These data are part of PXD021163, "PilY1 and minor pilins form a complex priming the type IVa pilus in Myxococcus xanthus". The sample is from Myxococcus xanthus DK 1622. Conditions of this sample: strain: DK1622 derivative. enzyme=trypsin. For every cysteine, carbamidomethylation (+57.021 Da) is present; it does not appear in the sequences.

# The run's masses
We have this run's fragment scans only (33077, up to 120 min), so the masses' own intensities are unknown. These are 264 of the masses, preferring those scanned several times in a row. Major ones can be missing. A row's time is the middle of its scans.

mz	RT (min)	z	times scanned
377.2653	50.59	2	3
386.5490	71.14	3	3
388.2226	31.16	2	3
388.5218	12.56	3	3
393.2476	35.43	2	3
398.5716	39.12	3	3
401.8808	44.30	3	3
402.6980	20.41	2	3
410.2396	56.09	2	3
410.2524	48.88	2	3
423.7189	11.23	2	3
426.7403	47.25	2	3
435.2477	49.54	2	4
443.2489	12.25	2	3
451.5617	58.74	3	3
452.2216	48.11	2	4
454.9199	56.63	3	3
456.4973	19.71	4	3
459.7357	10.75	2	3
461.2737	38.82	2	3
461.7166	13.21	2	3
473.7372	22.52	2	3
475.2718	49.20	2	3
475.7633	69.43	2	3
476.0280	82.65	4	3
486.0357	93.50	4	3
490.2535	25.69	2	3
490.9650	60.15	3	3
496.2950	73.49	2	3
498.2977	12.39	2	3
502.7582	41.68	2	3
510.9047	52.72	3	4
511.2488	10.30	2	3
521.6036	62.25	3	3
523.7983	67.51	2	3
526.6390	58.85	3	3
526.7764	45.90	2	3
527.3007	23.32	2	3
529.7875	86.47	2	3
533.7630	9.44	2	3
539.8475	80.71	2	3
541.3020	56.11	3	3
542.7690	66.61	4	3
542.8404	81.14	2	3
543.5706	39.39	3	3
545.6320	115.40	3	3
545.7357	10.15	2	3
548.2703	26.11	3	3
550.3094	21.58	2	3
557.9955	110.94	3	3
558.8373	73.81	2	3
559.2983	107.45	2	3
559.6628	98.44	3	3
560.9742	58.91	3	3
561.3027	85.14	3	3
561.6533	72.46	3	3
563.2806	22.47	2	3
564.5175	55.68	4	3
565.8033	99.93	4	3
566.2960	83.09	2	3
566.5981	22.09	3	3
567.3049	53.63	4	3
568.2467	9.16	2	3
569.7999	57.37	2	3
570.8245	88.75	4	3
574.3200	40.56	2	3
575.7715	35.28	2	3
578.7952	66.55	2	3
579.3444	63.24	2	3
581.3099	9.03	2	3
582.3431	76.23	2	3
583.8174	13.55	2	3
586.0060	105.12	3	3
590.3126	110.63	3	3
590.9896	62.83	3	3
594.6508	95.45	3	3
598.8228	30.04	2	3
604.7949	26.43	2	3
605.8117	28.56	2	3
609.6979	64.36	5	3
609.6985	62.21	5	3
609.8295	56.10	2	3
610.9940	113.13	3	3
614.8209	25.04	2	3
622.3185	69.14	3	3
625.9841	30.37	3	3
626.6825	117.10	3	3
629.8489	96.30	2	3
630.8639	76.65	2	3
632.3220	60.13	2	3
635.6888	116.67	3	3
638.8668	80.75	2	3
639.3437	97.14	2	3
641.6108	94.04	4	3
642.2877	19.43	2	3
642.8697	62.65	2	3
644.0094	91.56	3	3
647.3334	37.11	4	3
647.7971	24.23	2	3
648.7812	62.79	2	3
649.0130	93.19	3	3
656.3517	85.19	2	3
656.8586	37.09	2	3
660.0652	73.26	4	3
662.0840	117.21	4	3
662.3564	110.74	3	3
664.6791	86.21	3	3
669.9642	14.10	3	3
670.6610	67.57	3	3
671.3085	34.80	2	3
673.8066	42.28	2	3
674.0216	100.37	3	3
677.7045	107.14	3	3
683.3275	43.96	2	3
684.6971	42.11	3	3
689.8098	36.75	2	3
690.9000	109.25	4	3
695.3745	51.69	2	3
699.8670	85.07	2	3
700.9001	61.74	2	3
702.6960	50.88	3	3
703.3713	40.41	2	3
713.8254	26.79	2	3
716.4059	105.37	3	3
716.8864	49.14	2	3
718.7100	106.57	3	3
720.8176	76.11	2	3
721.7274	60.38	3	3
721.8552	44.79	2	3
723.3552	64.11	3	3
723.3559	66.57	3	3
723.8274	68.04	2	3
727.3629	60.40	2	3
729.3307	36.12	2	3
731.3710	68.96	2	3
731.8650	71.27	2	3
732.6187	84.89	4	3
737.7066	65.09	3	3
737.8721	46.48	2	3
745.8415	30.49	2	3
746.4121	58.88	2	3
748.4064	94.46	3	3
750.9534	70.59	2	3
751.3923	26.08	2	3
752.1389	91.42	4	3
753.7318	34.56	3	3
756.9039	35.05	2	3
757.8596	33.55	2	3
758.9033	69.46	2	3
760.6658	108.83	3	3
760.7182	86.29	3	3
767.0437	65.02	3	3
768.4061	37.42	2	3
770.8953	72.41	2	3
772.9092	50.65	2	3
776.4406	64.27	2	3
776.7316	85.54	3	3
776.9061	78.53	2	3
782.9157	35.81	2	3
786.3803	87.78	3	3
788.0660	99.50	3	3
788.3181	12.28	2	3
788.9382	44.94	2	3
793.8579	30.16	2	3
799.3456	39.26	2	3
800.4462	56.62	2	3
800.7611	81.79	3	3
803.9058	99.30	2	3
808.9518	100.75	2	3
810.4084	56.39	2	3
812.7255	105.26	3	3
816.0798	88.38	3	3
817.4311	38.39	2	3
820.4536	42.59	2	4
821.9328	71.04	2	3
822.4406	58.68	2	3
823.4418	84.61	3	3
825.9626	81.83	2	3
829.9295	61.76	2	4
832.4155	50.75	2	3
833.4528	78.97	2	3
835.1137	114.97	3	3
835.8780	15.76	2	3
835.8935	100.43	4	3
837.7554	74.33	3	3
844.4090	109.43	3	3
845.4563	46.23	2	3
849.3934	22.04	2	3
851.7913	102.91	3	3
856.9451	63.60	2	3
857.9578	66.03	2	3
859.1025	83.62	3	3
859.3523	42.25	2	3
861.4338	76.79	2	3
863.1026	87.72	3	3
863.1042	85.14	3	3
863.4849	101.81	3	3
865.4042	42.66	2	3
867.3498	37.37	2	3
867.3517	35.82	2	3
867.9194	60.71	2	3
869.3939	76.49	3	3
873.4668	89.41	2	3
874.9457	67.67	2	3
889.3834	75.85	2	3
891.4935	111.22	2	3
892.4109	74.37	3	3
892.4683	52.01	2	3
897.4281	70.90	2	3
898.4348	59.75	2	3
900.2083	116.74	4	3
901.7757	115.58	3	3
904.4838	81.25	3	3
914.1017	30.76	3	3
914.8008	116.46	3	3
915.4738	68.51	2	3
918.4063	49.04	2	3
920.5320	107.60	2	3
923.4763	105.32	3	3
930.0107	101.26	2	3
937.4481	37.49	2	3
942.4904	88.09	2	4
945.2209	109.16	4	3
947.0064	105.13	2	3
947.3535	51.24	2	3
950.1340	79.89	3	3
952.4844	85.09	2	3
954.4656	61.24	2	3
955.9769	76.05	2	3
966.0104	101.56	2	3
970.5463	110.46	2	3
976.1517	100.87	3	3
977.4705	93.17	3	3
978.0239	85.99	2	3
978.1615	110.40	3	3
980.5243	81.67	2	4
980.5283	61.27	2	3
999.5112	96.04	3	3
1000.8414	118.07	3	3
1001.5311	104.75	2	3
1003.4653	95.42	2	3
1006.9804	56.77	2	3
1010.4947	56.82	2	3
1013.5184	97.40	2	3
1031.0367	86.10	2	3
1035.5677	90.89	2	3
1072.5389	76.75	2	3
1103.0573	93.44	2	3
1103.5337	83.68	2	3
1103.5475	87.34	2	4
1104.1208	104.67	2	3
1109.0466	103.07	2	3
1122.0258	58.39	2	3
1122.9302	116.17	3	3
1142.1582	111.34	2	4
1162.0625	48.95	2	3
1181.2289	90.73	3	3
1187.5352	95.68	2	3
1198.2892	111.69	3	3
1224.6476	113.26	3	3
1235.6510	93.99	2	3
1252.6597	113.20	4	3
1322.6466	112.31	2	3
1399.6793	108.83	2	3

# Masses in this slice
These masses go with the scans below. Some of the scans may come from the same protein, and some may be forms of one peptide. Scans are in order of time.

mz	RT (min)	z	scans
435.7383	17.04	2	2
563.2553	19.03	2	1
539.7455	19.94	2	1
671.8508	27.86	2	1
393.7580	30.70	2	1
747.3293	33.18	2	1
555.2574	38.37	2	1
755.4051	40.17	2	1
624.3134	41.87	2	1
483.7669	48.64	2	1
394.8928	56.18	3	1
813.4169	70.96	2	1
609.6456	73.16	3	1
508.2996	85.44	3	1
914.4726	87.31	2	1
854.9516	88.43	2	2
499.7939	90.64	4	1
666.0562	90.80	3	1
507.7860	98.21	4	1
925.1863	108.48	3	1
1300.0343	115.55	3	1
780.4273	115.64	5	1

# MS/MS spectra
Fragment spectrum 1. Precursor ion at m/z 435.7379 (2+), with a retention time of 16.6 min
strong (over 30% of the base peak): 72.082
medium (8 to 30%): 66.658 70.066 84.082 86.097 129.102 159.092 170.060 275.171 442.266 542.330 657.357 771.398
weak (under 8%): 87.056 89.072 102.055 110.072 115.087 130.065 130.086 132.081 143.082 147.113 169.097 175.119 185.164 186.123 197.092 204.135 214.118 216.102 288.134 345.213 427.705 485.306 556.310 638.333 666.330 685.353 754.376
Annotated peaks:
- 147.113: y1
- 204.135: y2
- 275.171: y3
- 485.306: y5
- 542.330: y6
- 657.357: y7
- 771.398: y8
- 214.118: b2
- 129.102: y1-18
- 130.086: y1-17
- 754.376: y8-17
- 197.092: b2-17
- 186.123: a2
- 70.066: imm P
- 72.082: imm V
- 84.082: imm K-17
- 86.097: imm L/I
- 87.056: imm N
Candidate: VNDGPLAGK
Confidence: 0.99
From: Large ribosomal subunit assembly factor BipA (typA, Q1D6Z7)
Apparently also in the isolation window: WENPPTK [z=2] - y3 345.213, y4 442.266, y5 556.310, y6 685.353

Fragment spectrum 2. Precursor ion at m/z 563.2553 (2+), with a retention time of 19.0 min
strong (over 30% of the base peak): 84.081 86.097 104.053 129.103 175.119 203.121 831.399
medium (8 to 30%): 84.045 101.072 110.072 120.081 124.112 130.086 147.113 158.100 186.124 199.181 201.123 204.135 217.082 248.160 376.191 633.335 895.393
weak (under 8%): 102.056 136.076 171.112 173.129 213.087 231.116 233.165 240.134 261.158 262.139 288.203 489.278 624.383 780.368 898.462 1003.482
Annotated peaks:
- 175.119: y1
- 376.191: y4
- 489.278: y5
- 633.335: y7
- 780.368: y8
- 895.393: y9
- 231.116: b2
- 831.399: y9-64
- 203.121: a2
- 171.112: internal-LG
- 173.129: internal-SL-28
- 201.123: internal-SL
- 86.097: imm L/I
- 104.053: imm M
Candidate: MVDM(ox)GSLGSGR
Confidence: 0.99
From: Large ribosomal subunit assembly factor BipA (typA, Q1D6Z7)

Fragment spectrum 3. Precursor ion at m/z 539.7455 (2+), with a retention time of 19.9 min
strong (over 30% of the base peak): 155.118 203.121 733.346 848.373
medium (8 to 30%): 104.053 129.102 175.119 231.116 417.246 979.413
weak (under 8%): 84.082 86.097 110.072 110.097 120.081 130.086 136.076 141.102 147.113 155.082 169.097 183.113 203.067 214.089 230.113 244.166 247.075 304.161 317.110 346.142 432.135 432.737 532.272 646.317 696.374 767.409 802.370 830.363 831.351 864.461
Annotated peaks:
- 175.119: y1
- 304.161: y2
- 417.246: y3
- 532.272: y4
- 646.317: y5
- 733.346: y6
- 848.373: y7
- 979.413: y8
- 231.116: b2
- 346.142: b3
- 830.363: y7-18
- 831.351: y7-17
- 203.121: a2
- 203.067: internal-DS
- 247.075: internal-MD
- 317.110: internal-DSN
- 432.135: internal-DSND
- 86.097: imm L/I
- 104.053: imm M
Candidate: VMDSNDLER
Confidence: 0.99
From: Large ribosomal subunit assembly factor BipA (typA, Q1D6Z7)

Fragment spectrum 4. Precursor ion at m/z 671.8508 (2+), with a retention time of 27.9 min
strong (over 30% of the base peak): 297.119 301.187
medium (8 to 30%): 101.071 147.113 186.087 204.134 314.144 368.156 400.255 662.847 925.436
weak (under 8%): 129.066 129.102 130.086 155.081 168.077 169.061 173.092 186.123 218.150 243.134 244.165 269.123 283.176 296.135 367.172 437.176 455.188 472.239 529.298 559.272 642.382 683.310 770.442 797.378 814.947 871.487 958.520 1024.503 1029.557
Annotated peaks:
- 147.113: y1
- 204.134: y2
- 301.187: y3
- 400.255: y4
- 529.298: y5
- 642.382: y6
- 770.442: y7
- 871.487: y8
- 958.520: y9
- 1029.557: y10
- 186.087: b2
- 314.144: b3
- 129.102: y1-18
- 130.086: y1-17
- 186.123: y2-18
- 283.176: y3-18
- 168.077: b2-18
- 169.061: b2-17
- 296.135: b3-18
- 297.119: b3-17
- 367.172: b4-18
- 368.156: b4-17
- 455.188: b5-17
- 683.310: b7-18
- 797.378: b8-17
- 925.436: b9-18
- 1024.503: b10-18
- 101.071: a1
- 662.847: parent-18(2+)
- 155.081: internal-PG
- 243.134: internal-LE
- 472.239: internal-TQLE
Candidate: QGQASTQLEVPGK
Confidence: 0.99
From: Large ribosomal subunit assembly factor BipA (typA, Q1D6Z7)

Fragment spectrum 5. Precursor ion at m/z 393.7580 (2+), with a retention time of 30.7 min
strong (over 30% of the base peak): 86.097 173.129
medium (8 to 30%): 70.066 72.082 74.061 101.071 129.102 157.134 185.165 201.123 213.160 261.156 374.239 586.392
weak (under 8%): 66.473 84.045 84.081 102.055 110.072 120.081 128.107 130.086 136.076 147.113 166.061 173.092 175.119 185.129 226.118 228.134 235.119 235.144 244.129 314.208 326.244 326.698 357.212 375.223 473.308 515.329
Annotated peaks:
- 147.113: y1
- 261.156: y2
- 374.239: y3
- 473.308: y4
- 586.392: y5
- 201.123: b2
- 314.208: b3
- 129.102: y1-18
- 130.086: y1-17
- 244.129: y2-17
- 357.212: y3-17
- 74.061: a1
- 173.129: a2
- 185.165: internal-VL-28
- 213.160: internal-VL
- 228.134: internal-IN
- 326.244: internal-LVI
- 72.082: imm V
- 84.081: imm K-17
- 86.097: imm L/I
Candidate: TVLVINK
Confidence: 0.99
From: Large ribosomal subunit assembly factor BipA (typA, Q1D6Z7)

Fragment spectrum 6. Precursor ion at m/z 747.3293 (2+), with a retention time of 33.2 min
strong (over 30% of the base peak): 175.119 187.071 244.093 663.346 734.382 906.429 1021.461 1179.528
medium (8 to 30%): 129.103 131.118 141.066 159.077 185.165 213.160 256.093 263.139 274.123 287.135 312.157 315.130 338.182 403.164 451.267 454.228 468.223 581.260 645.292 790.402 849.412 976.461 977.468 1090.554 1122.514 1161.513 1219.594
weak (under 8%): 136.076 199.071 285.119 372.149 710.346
Annotated peaks:
- 175.119: y1
- 338.182: y2
- 451.267: y3
- 663.346: y5
- 734.382: y6
- 849.412: y7
- 906.429: y8
- 1021.461: y9
- 1122.514: y10
- 1179.528: y11
- 187.071: b2
- 244.093: b3
- 315.130: b4
- 372.149: b5
- 1161.513: y11-18
- 581.260: y11-18(2+)
- 645.292: y13-18(2+)
- 159.077: a2
- 287.135: a4
- 136.076: imm Y
Candidate: DAGAGTDGDAPDLYR
Confidence: 0.99
From: Xylulokinase (MXAN_2879, Q1D8D3)

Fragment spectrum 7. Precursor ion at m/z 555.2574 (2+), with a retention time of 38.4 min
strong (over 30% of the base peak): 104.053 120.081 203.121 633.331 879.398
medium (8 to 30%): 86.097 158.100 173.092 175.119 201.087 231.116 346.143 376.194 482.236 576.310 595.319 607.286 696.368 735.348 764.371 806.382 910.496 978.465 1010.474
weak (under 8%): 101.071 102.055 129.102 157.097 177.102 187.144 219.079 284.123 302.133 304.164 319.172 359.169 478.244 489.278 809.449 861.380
Relative to scan 2, this peptide measures about 16.00 Da lighter. The peaks in common include scan 2's b2, y1, y4, y5 and y7. Moved by the same mass: that scan's y8 to 764.371, y9 to 879.398.
Annotated peaks:
- 175.119: y1
- 319.172: y3
- 376.194: y4
- 489.278: y5
- 576.310: y6
- 633.331: y7
- 764.371: y8
- 879.398: y9
- 978.465: y10
- 231.116: b2
- 346.143: b3
- 359.169: y4-17
- 861.380: y9-18
- 203.121: a2
- 86.097: imm L/I
- 104.053: imm M
Candidate: MVDMGSLGSGR
Confidence: 0.99
From: Large ribosomal subunit assembly factor BipA (typA, Q1D6Z7)
Apparently also in the isolation window: VGFAQEMTAR [z=2] - b2 157.097, b3 304.164, y4 478.244, y5 607.286, y6 735.348, y7 806.382, y9 1010.474

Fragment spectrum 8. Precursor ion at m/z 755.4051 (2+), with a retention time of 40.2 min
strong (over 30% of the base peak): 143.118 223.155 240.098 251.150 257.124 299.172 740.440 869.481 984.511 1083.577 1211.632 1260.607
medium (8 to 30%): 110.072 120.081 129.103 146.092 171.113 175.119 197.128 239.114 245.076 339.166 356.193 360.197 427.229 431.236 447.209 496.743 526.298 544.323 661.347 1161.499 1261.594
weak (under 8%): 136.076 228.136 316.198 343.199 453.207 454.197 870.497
Annotated peaks:
- 175.119: y1
- 360.197: y3
- 431.236: y4
- 544.323: y5
- 740.440: y7
- 869.481: y8
- 984.511: y9
- 1083.577: y10
- 1211.632: y11
- 171.113: b2
- 299.172: b3
- 427.229: b4
- 526.298: b5
- 661.347: y12-18(2+)
- 143.118: a2
- 197.128: internal-PV
- 228.136: internal-VQ
- 245.076: internal-DE
- 257.124: internal-QQ
- 356.193: internal-VQQ
Candidate: AVQQVDEPVLANAR
Confidence: 0.99
From: Xylulokinase (MXAN_2879, Q1D8D3)

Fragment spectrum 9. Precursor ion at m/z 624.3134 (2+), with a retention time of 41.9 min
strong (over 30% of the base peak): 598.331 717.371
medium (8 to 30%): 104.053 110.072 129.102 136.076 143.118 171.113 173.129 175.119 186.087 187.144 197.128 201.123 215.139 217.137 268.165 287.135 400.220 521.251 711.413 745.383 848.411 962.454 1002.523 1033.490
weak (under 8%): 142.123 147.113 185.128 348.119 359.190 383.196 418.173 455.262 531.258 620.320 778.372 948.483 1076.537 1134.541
Annotated peaks:
- 175.119: y1
- 521.251: y4
- 620.320: y5
- 717.371: y6
- 359.190: y6(2+)
- 848.411: y7
- 962.454: y8
- 1033.490: y9
- 1134.541: y10
- 215.139: b2
- 400.220: b4
- 531.258: b5
- 197.128: b2-18
- 268.165: b3-18
- 383.196: b4-17
- 187.144: a2
- 186.087: internal-AN
- 287.135: internal-TAN
- 418.173: internal-TANM
- 104.053: imm M
Candidate: ITANMPVSVCR
Confidence: 0.99
From: Large ribosomal subunit assembly factor BipA (typA, Q1D6Z7)

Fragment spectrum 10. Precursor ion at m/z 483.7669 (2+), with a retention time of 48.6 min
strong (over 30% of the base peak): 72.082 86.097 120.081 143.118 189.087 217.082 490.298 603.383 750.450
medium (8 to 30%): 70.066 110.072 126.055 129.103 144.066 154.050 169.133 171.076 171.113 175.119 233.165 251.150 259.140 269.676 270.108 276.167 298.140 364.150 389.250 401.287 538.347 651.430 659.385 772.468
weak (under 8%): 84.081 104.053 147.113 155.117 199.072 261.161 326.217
Annotated peaks:
- 175.119: y1
- 276.167: y2
- 389.250: y3
- 490.298: y4
- 603.383: y5
- 750.450: y6
- 217.082: b2
- 364.150: b3
- 259.140: y2-17
- 199.072: b2-18
- 189.087: a2
- 233.165: internal-FL-28
- 261.161: internal-FL
- 86.097: imm L/I
- 120.081: imm F
Candidate: SEFLTITR
Confidence: 0.99
From: Large ribosomal subunit assembly factor BipA (typA, Q1D6Z7)

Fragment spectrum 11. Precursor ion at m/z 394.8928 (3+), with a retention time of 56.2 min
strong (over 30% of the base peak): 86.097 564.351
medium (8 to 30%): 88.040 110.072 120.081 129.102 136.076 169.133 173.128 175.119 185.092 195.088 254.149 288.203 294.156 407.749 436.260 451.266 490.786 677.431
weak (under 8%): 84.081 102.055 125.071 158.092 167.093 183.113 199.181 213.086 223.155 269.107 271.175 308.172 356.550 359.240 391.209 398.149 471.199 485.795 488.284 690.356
Annotated peaks:
- 175.119: y1
- 288.203: y2
- 451.266: y3
- 564.351: y4
- 677.431: y5
- 407.749: y6(2+)
- 436.260: y7(2+)
- 485.795: y8(2+)
- 356.550: y9(3+)
- 213.086: b2
- 158.092: y1-17
- 271.175: y2-17
- 88.040: a1
- 185.092: a2
- 167.093: internal-GH-28
- 195.088: internal-GH
- 254.149: internal-PVG
- 294.156: internal-VGH
- 308.172: internal-GHI
- 391.209: internal-PVGH
- 86.097: imm L/I
- 110.072: imm H
- 136.076: imm Y
Candidate: DPVGHILYLR
Confidence: 0.99
From: Xylulokinase (MXAN_2879, Q1D8D3)

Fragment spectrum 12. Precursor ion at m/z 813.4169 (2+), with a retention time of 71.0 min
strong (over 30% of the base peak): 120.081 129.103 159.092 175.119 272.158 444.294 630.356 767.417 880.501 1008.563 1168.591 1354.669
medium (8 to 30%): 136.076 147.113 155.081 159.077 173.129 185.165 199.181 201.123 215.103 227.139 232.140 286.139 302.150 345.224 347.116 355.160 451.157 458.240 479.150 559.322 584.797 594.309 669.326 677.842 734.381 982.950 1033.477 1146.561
Annotated peaks:
- 175.119: y1
- 232.140: y2
- 345.224: y3
- 444.294: y4
- 559.322: y5
- 630.356: y6
- 767.417: y7
- 880.501: y8
- 1008.563: y9
- 1168.591: y10
- 584.797: y10(2+)
- 1354.669: y11
- 677.842: y11(2+)
- 734.381: y12(2+)
- 159.077: b2
- 272.158: b3
- 458.240: b4
- 669.326: y11-17(2+)
- 215.103: internal-DV
- 286.139: internal-ADV
- 347.116: internal-WC
- 159.092: imm W
Candidate: SALWCQIHADVLGR
Confidence: 0.99
From: Xylulokinase (MXAN_2879, Q1D8D3)

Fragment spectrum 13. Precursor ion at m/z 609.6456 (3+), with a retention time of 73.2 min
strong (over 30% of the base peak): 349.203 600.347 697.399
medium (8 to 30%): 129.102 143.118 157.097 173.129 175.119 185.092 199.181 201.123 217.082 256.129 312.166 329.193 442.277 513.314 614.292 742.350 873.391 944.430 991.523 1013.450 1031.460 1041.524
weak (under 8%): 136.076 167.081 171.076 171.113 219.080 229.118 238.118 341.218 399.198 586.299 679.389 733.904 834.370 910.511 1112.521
Annotated peaks:
- 175.119: y1
- 329.193: y3
- 442.277: y4
- 513.314: y5
- 600.347: y6
- 697.399: y7
- 349.203: y7(2+)
- 217.082: b2
- 614.292: b5
- 742.350: b6
- 873.391: b7
- 944.430: b8
- 1031.460: b9
- 312.166: y3-17
- 679.389: y7-18
- 1013.450: b9-18
- 1112.521: b10-18
- 586.299: a5
- 157.097: internal-PS-28
- 167.081: internal-PS-18
- 185.092: internal-PS
- 201.123: internal-DL-28
- 229.118: internal-DL
- 238.118: internal-PSA-18
- 256.129: internal-PSA
Candidate: TDLFHQMASVPSALPGR
Confidence: 0.99
From: Xylulokinase (MXAN_2879, Q1D8D3)

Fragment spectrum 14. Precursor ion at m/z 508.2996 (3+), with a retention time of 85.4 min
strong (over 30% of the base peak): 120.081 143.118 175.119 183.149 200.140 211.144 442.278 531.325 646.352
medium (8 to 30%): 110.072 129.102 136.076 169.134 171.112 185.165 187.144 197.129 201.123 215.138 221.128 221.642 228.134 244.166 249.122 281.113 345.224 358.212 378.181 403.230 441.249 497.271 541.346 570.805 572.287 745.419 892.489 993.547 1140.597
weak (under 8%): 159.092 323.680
Annotated peaks:
- 175.119: y1
- 345.224: y3
- 442.278: y4
- 221.642: y4(2+)
- 541.346: y5
- 215.138: b2
- 572.287: b5
- 197.129: b2-18
- 187.144: a2
Candidate: LTVEEIPSLVPVAR
Confidence: 0.90
From: Xylulokinase (MXAN_2879, Q1D8D3)

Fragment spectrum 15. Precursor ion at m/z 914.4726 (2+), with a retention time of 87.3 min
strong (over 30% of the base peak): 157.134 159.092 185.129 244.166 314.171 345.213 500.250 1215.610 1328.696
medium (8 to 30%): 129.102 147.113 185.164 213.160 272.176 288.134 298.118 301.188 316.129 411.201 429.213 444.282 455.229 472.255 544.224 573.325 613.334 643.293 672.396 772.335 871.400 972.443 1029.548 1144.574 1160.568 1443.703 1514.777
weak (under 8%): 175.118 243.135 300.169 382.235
Annotated peaks:
- 147.113: y1
- 244.166: y2
- 345.213: y3
- 444.282: y4
- 573.325: y5
- 672.396: y6
- 1029.548: y9
- 1144.574: y10
- 1215.610: y11
- 1328.696: y12
- 1514.777: y13
- 185.129: b2
- 314.171: b3
- 500.250: b4
- 613.334: b5
- 129.102: y1-18
- 157.134: a2
- 472.255: a4
- 185.164: internal-LV-28
- 213.160: internal-LV
- 243.135: internal-LE
- 272.176: internal-WI-28
- 288.134: internal-EW-28
- 298.118: internal-EW-18
- 300.169: internal-WI
- 316.129: internal-EW
- 411.201: internal-LEW-18
- 429.213: internal-LEW
- 159.092: imm W
Candidate: ALEWIADDELVEVTPK
Confidence: 0.99
From: Large ribosomal subunit assembly factor BipA (typA, Q1D6Z7)

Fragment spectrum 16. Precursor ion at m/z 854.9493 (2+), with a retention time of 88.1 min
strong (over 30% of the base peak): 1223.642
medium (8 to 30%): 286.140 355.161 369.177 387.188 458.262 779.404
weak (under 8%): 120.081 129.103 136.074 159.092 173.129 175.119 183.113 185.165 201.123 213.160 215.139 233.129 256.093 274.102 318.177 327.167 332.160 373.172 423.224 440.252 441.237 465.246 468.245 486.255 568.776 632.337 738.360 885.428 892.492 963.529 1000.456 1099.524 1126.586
Annotated peaks:
- 175.119: y1
- 632.337: y5
- 779.404: y6
- 892.492: y7
- 963.529: y8
- 1126.586: y9
- 1223.642: y10
- 286.140: b3
- 387.188: b4
- 486.255: b5
- 369.177: b4-18
- 468.245: b5-18
- 458.262: a5
- 173.129: internal-TV-28
- 183.113: internal-TV-18
- 201.123: internal-TV
- 256.093: internal-GDT-18
- 274.102: internal-GDT
- 332.160: internal-PYA
- 373.172: internal-GDTV
- 120.081: imm F
- 136.074: imm Y
Candidate: LGDTVPYALFSIQER
Confidence: 0.99
From: Large ribosomal subunit assembly factor BipA (typA, Q1D6Z7)

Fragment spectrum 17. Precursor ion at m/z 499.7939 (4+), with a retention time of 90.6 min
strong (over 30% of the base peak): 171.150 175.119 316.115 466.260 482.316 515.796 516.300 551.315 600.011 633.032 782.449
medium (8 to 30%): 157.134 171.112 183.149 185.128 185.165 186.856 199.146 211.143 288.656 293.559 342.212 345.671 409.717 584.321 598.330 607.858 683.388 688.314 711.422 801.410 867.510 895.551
Annotated peaks:
- 175.119: y1
- 288.656: y4(2+)
- 409.717: y6(2+)
- 466.260: y7(2+)
- 515.796: y8(2+)
- 551.315: y9(2+)
- 607.858: y10(2+)
- 600.011: y16(3+)
- 633.032: y17(3+)
- 199.146: b2
- 598.330: b6
- 711.422: b7
- 782.449: b8
- 688.314: y5-17
- 801.410: y6-17
- 171.150: a2
- 157.134: internal-LA-28
- 171.112: internal-AV
- 185.128: internal-LA
- 516.300: y8(2+) 13C
Candidate: VVGRGELALAVIIENMRR
Confidence: 0.99
From: Large ribosomal subunit assembly factor BipA (typA, Q1D6Z7)

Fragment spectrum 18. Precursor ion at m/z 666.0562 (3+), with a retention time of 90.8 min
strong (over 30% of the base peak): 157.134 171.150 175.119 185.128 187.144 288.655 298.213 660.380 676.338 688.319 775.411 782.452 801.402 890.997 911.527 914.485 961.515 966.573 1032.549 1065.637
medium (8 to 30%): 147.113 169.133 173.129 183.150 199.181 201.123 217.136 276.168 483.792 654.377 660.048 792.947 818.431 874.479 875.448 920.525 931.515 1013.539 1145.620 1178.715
The same neutral mass as scan 17, in a different charge state and at about the same time. Recurring here: that scan's b8, y1 and y4(2+).
Annotated peaks:
- 175.119: y1
- 288.655: y4(2+)
- 818.431: y6
- 931.515: y7
- 792.947: y14(2+)
- 782.452: b8
- 966.573: b10
- 483.792: b10(2+)
- 1065.637: b11
- 1178.715: b12
- 911.527: b17(2+)
- 688.319: y5-17
- 801.402: y6-17
- 914.485: y7-17
- 890.997: y16-17(2+)
- 171.150: a2
- 660.048: parent-18(3+)
- 660.380: parent-17(3+)
- 157.134: internal-LA-28
- 185.128: internal-LA
- 298.213: internal-LAL
Candidate: VVGRGELALAVIIENMRR
Confidence: 0.90
From: Large ribosomal subunit assembly factor BipA (typA, Q1D6Z7)

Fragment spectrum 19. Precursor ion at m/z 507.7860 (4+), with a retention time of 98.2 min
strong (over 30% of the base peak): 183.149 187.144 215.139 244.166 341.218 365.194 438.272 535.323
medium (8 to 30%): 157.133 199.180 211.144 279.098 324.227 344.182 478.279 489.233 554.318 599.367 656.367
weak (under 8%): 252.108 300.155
Annotated peaks:
- 244.166: y2
- 341.218: y3
- 438.272: y4
- 535.323: y5
- 215.139: b2
- 344.182: b3
- 554.318: b5
- 187.144: a2
- 183.149: internal-PL-28
- 211.144: internal-PL
- 252.108: internal-NH
- 279.098: internal-YD
- 300.155: internal-DAI
- 365.194: internal-INH
- 478.279: internal-IINH
- 489.233: internal-PLYD
Candidate: TLEPLYDAIINHIPPPPK
Confidence: 0.90
From: Large ribosomal subunit assembly factor BipA (typA, Q1D6Z7)

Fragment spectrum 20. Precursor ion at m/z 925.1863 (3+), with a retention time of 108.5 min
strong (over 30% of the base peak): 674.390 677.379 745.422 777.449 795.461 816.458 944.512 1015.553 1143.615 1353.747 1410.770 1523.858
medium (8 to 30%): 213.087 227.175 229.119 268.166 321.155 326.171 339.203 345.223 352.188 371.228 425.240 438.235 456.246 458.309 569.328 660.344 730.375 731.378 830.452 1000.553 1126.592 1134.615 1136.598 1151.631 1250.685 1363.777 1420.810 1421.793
Annotated peaks:
- 345.223: y3
- 458.309: y4
- 674.390: y6
- 745.422: y7
- 816.458: y8
- 944.512: y9
- 1015.553: y10
- 1143.615: y11
- 1353.747: y13
- 677.379: y13(2+)
- 1410.770: y14
- 1523.858: y15
- 371.228: b3
- 795.461: b7
- 1151.631: b11
- 1250.685: b12
- 1363.777: b13
- 1420.810: b14
- 1126.592: y11-17
- 777.449: b7-18
- 1134.615: b11-17
- 213.087: internal-PD
- 229.119: internal-DL
- 268.166: internal-VPA
- 326.171: internal-LPD
- 339.203: internal-PLQ
- 425.240: internal-PDLV
- 456.246: internal-PASTV
- 569.328: internal-PASTVL
Candidate: EKLPDLVPASTVLGPLQAQAASELGLR
Confidence: 0.99
From: Xylulokinase (MXAN_2879, Q1D8D3)

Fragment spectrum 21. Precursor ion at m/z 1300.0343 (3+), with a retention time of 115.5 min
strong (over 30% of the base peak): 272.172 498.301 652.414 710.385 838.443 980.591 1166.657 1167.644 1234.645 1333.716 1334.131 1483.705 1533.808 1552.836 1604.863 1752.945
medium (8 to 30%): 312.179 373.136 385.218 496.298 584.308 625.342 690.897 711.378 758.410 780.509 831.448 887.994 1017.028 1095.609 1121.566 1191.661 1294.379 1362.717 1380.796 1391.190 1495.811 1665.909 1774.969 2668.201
Annotated peaks:
- 272.172: y2
- 652.414: y6
- 780.509: y7
- 980.591: y9
- 1095.609: y10
- 1166.657: y11
- 1380.796: y13
- 690.897: y13(2+)
- 1495.811: y14
- 1552.836: y15
- 1665.909: y16
- 1752.945: y17
- 385.218: b3
- 498.301: b4
- 710.385: b6
- 838.443: b8
- 1121.566: b11
- 1234.645: b12
- 1333.716: b13
- 1604.863: b16
- 831.448: b17(2+)
- 1774.969: b18
- 887.994: b18(2+)
- 1017.028: b20(2+)
- 758.410: b15-18(2+)
Candidate: RVEIPDAGPGEIVSIAGIEEISIGDTIADAEKPVALPR
Confidence: 0.99
From: Large ribosomal subunit assembly factor BipA (typA, Q1D6Z7)

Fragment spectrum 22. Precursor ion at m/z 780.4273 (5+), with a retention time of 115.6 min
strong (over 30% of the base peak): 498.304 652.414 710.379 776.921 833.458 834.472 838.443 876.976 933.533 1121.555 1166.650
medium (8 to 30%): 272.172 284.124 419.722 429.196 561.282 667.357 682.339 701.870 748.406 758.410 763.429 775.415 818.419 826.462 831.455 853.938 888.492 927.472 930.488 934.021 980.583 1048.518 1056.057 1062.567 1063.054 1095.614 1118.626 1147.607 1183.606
The same neutral mass as scan 21, at another charge and at about the same time. The peaks in common include scan 21's b8, b11, b17(2+), y2, y6, y9, y10 and y11.
Annotated peaks:
- 272.172: y2
- 652.414: y6
- 980.583: y9
- 1095.614: y10
- 1166.650: y11
- 748.406: y14(2+)
- 776.921: y15(2+)
- 833.458: y16(2+)
- 876.976: y17(2+)
- 933.533: y18(2+)
- 1062.567: y20(2+)
- 1147.607: y22(2+)
- 498.304: b4
- 710.379: b6
- 838.443: b8
- 419.722: b8(2+)
- 1121.555: b11
- 561.282: b11(2+)
- 667.357: b13(2+)
- 831.455: b17(2+)
- 701.870: b14-18(2+)
- 758.410: b15-18(2+)
- 284.124: internal-PDA
- 429.196: internal-GIEE
Candidate: RVEIPDAGPGEIVSIAGIEEISIGDTIADAEKPVALPR
Confidence: 0.90
From: Large ribosomal subunit assembly factor BipA (typA, Q1D6Z7)

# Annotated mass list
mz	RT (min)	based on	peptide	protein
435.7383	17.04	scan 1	VNDGPLAGK	typA
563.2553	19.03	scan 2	MVDM(ox)GSLGSGR	typA
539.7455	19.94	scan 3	VMDSNDLER	typA
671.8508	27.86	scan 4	QGQASTQLEVPGK	typA
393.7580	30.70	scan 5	TVLVINK	typA
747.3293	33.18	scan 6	DAGAGTDGDAPDLYR	Xylulokinase (Q1D8D3)
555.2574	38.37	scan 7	MVDMGSLGSGR	typA
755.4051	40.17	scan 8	AVQQVDEPVLANAR	Xylulokinase (Q1D8D3)
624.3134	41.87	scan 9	ITANMPVSVCR	typA
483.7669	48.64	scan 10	SEFLTITR	typA
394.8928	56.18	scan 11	DPVGHILYLR	Xylulokinase (Q1D8D3)
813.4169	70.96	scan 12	SALWCQIHADVLGR	Xylulokinase (Q1D8D3)
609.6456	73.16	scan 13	TDLFHQMASVPSALPGR	Xylulokinase (Q1D8D3)
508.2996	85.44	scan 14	LTVEEIPSLVPVAR	Xylulokinase (Q1D8D3)
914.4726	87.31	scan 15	ALEWIADDELVEVTPK	typA
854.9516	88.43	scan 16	LGDTVPYALFSIQER	typA
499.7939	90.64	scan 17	VVGRGELALAVIIENMRR	typA
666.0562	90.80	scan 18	VVGRGELALAVIIENMRR	typA
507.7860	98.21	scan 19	TLEPLYDAIINHIPPPPK	typA
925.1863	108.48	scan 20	EKLPDLVPASTVLGPLQAQAASELGLR	Xylulokinase (Q1D8D3)
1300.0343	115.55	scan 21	RVEIPDAGPGEIVSIAGIEEISIGDTIADAEKPVALPR	typA
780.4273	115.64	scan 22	RVEIPDAGPGEIVSIAGIEEISIGDTIADAEKPVALPR	typA

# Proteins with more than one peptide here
- Scans 1, 2, 3, 4, 5, 7, 9, 10, 15, 16, 17, 18, 19, 21 and 22: 12 peptides of Large ribosomal subunit assembly factor BipA (typA, Q1D6Z7). These scans cover residues 44-52, 125-131, 171-201, 233-243, 264-301, 315-323, 360-377, 428-438, 455-462, 494-508 and 569-584 of its 615 residues.
- Scans 6, 8, 11, 12, 13, 14 and 20: 7 peptides of Xylulokinase (MXAN_2879, Q1D8D3). These scans cover residues 153-162, 226-252, 298-314, 340-354, 443-470 and 483-496 of its 535 residues.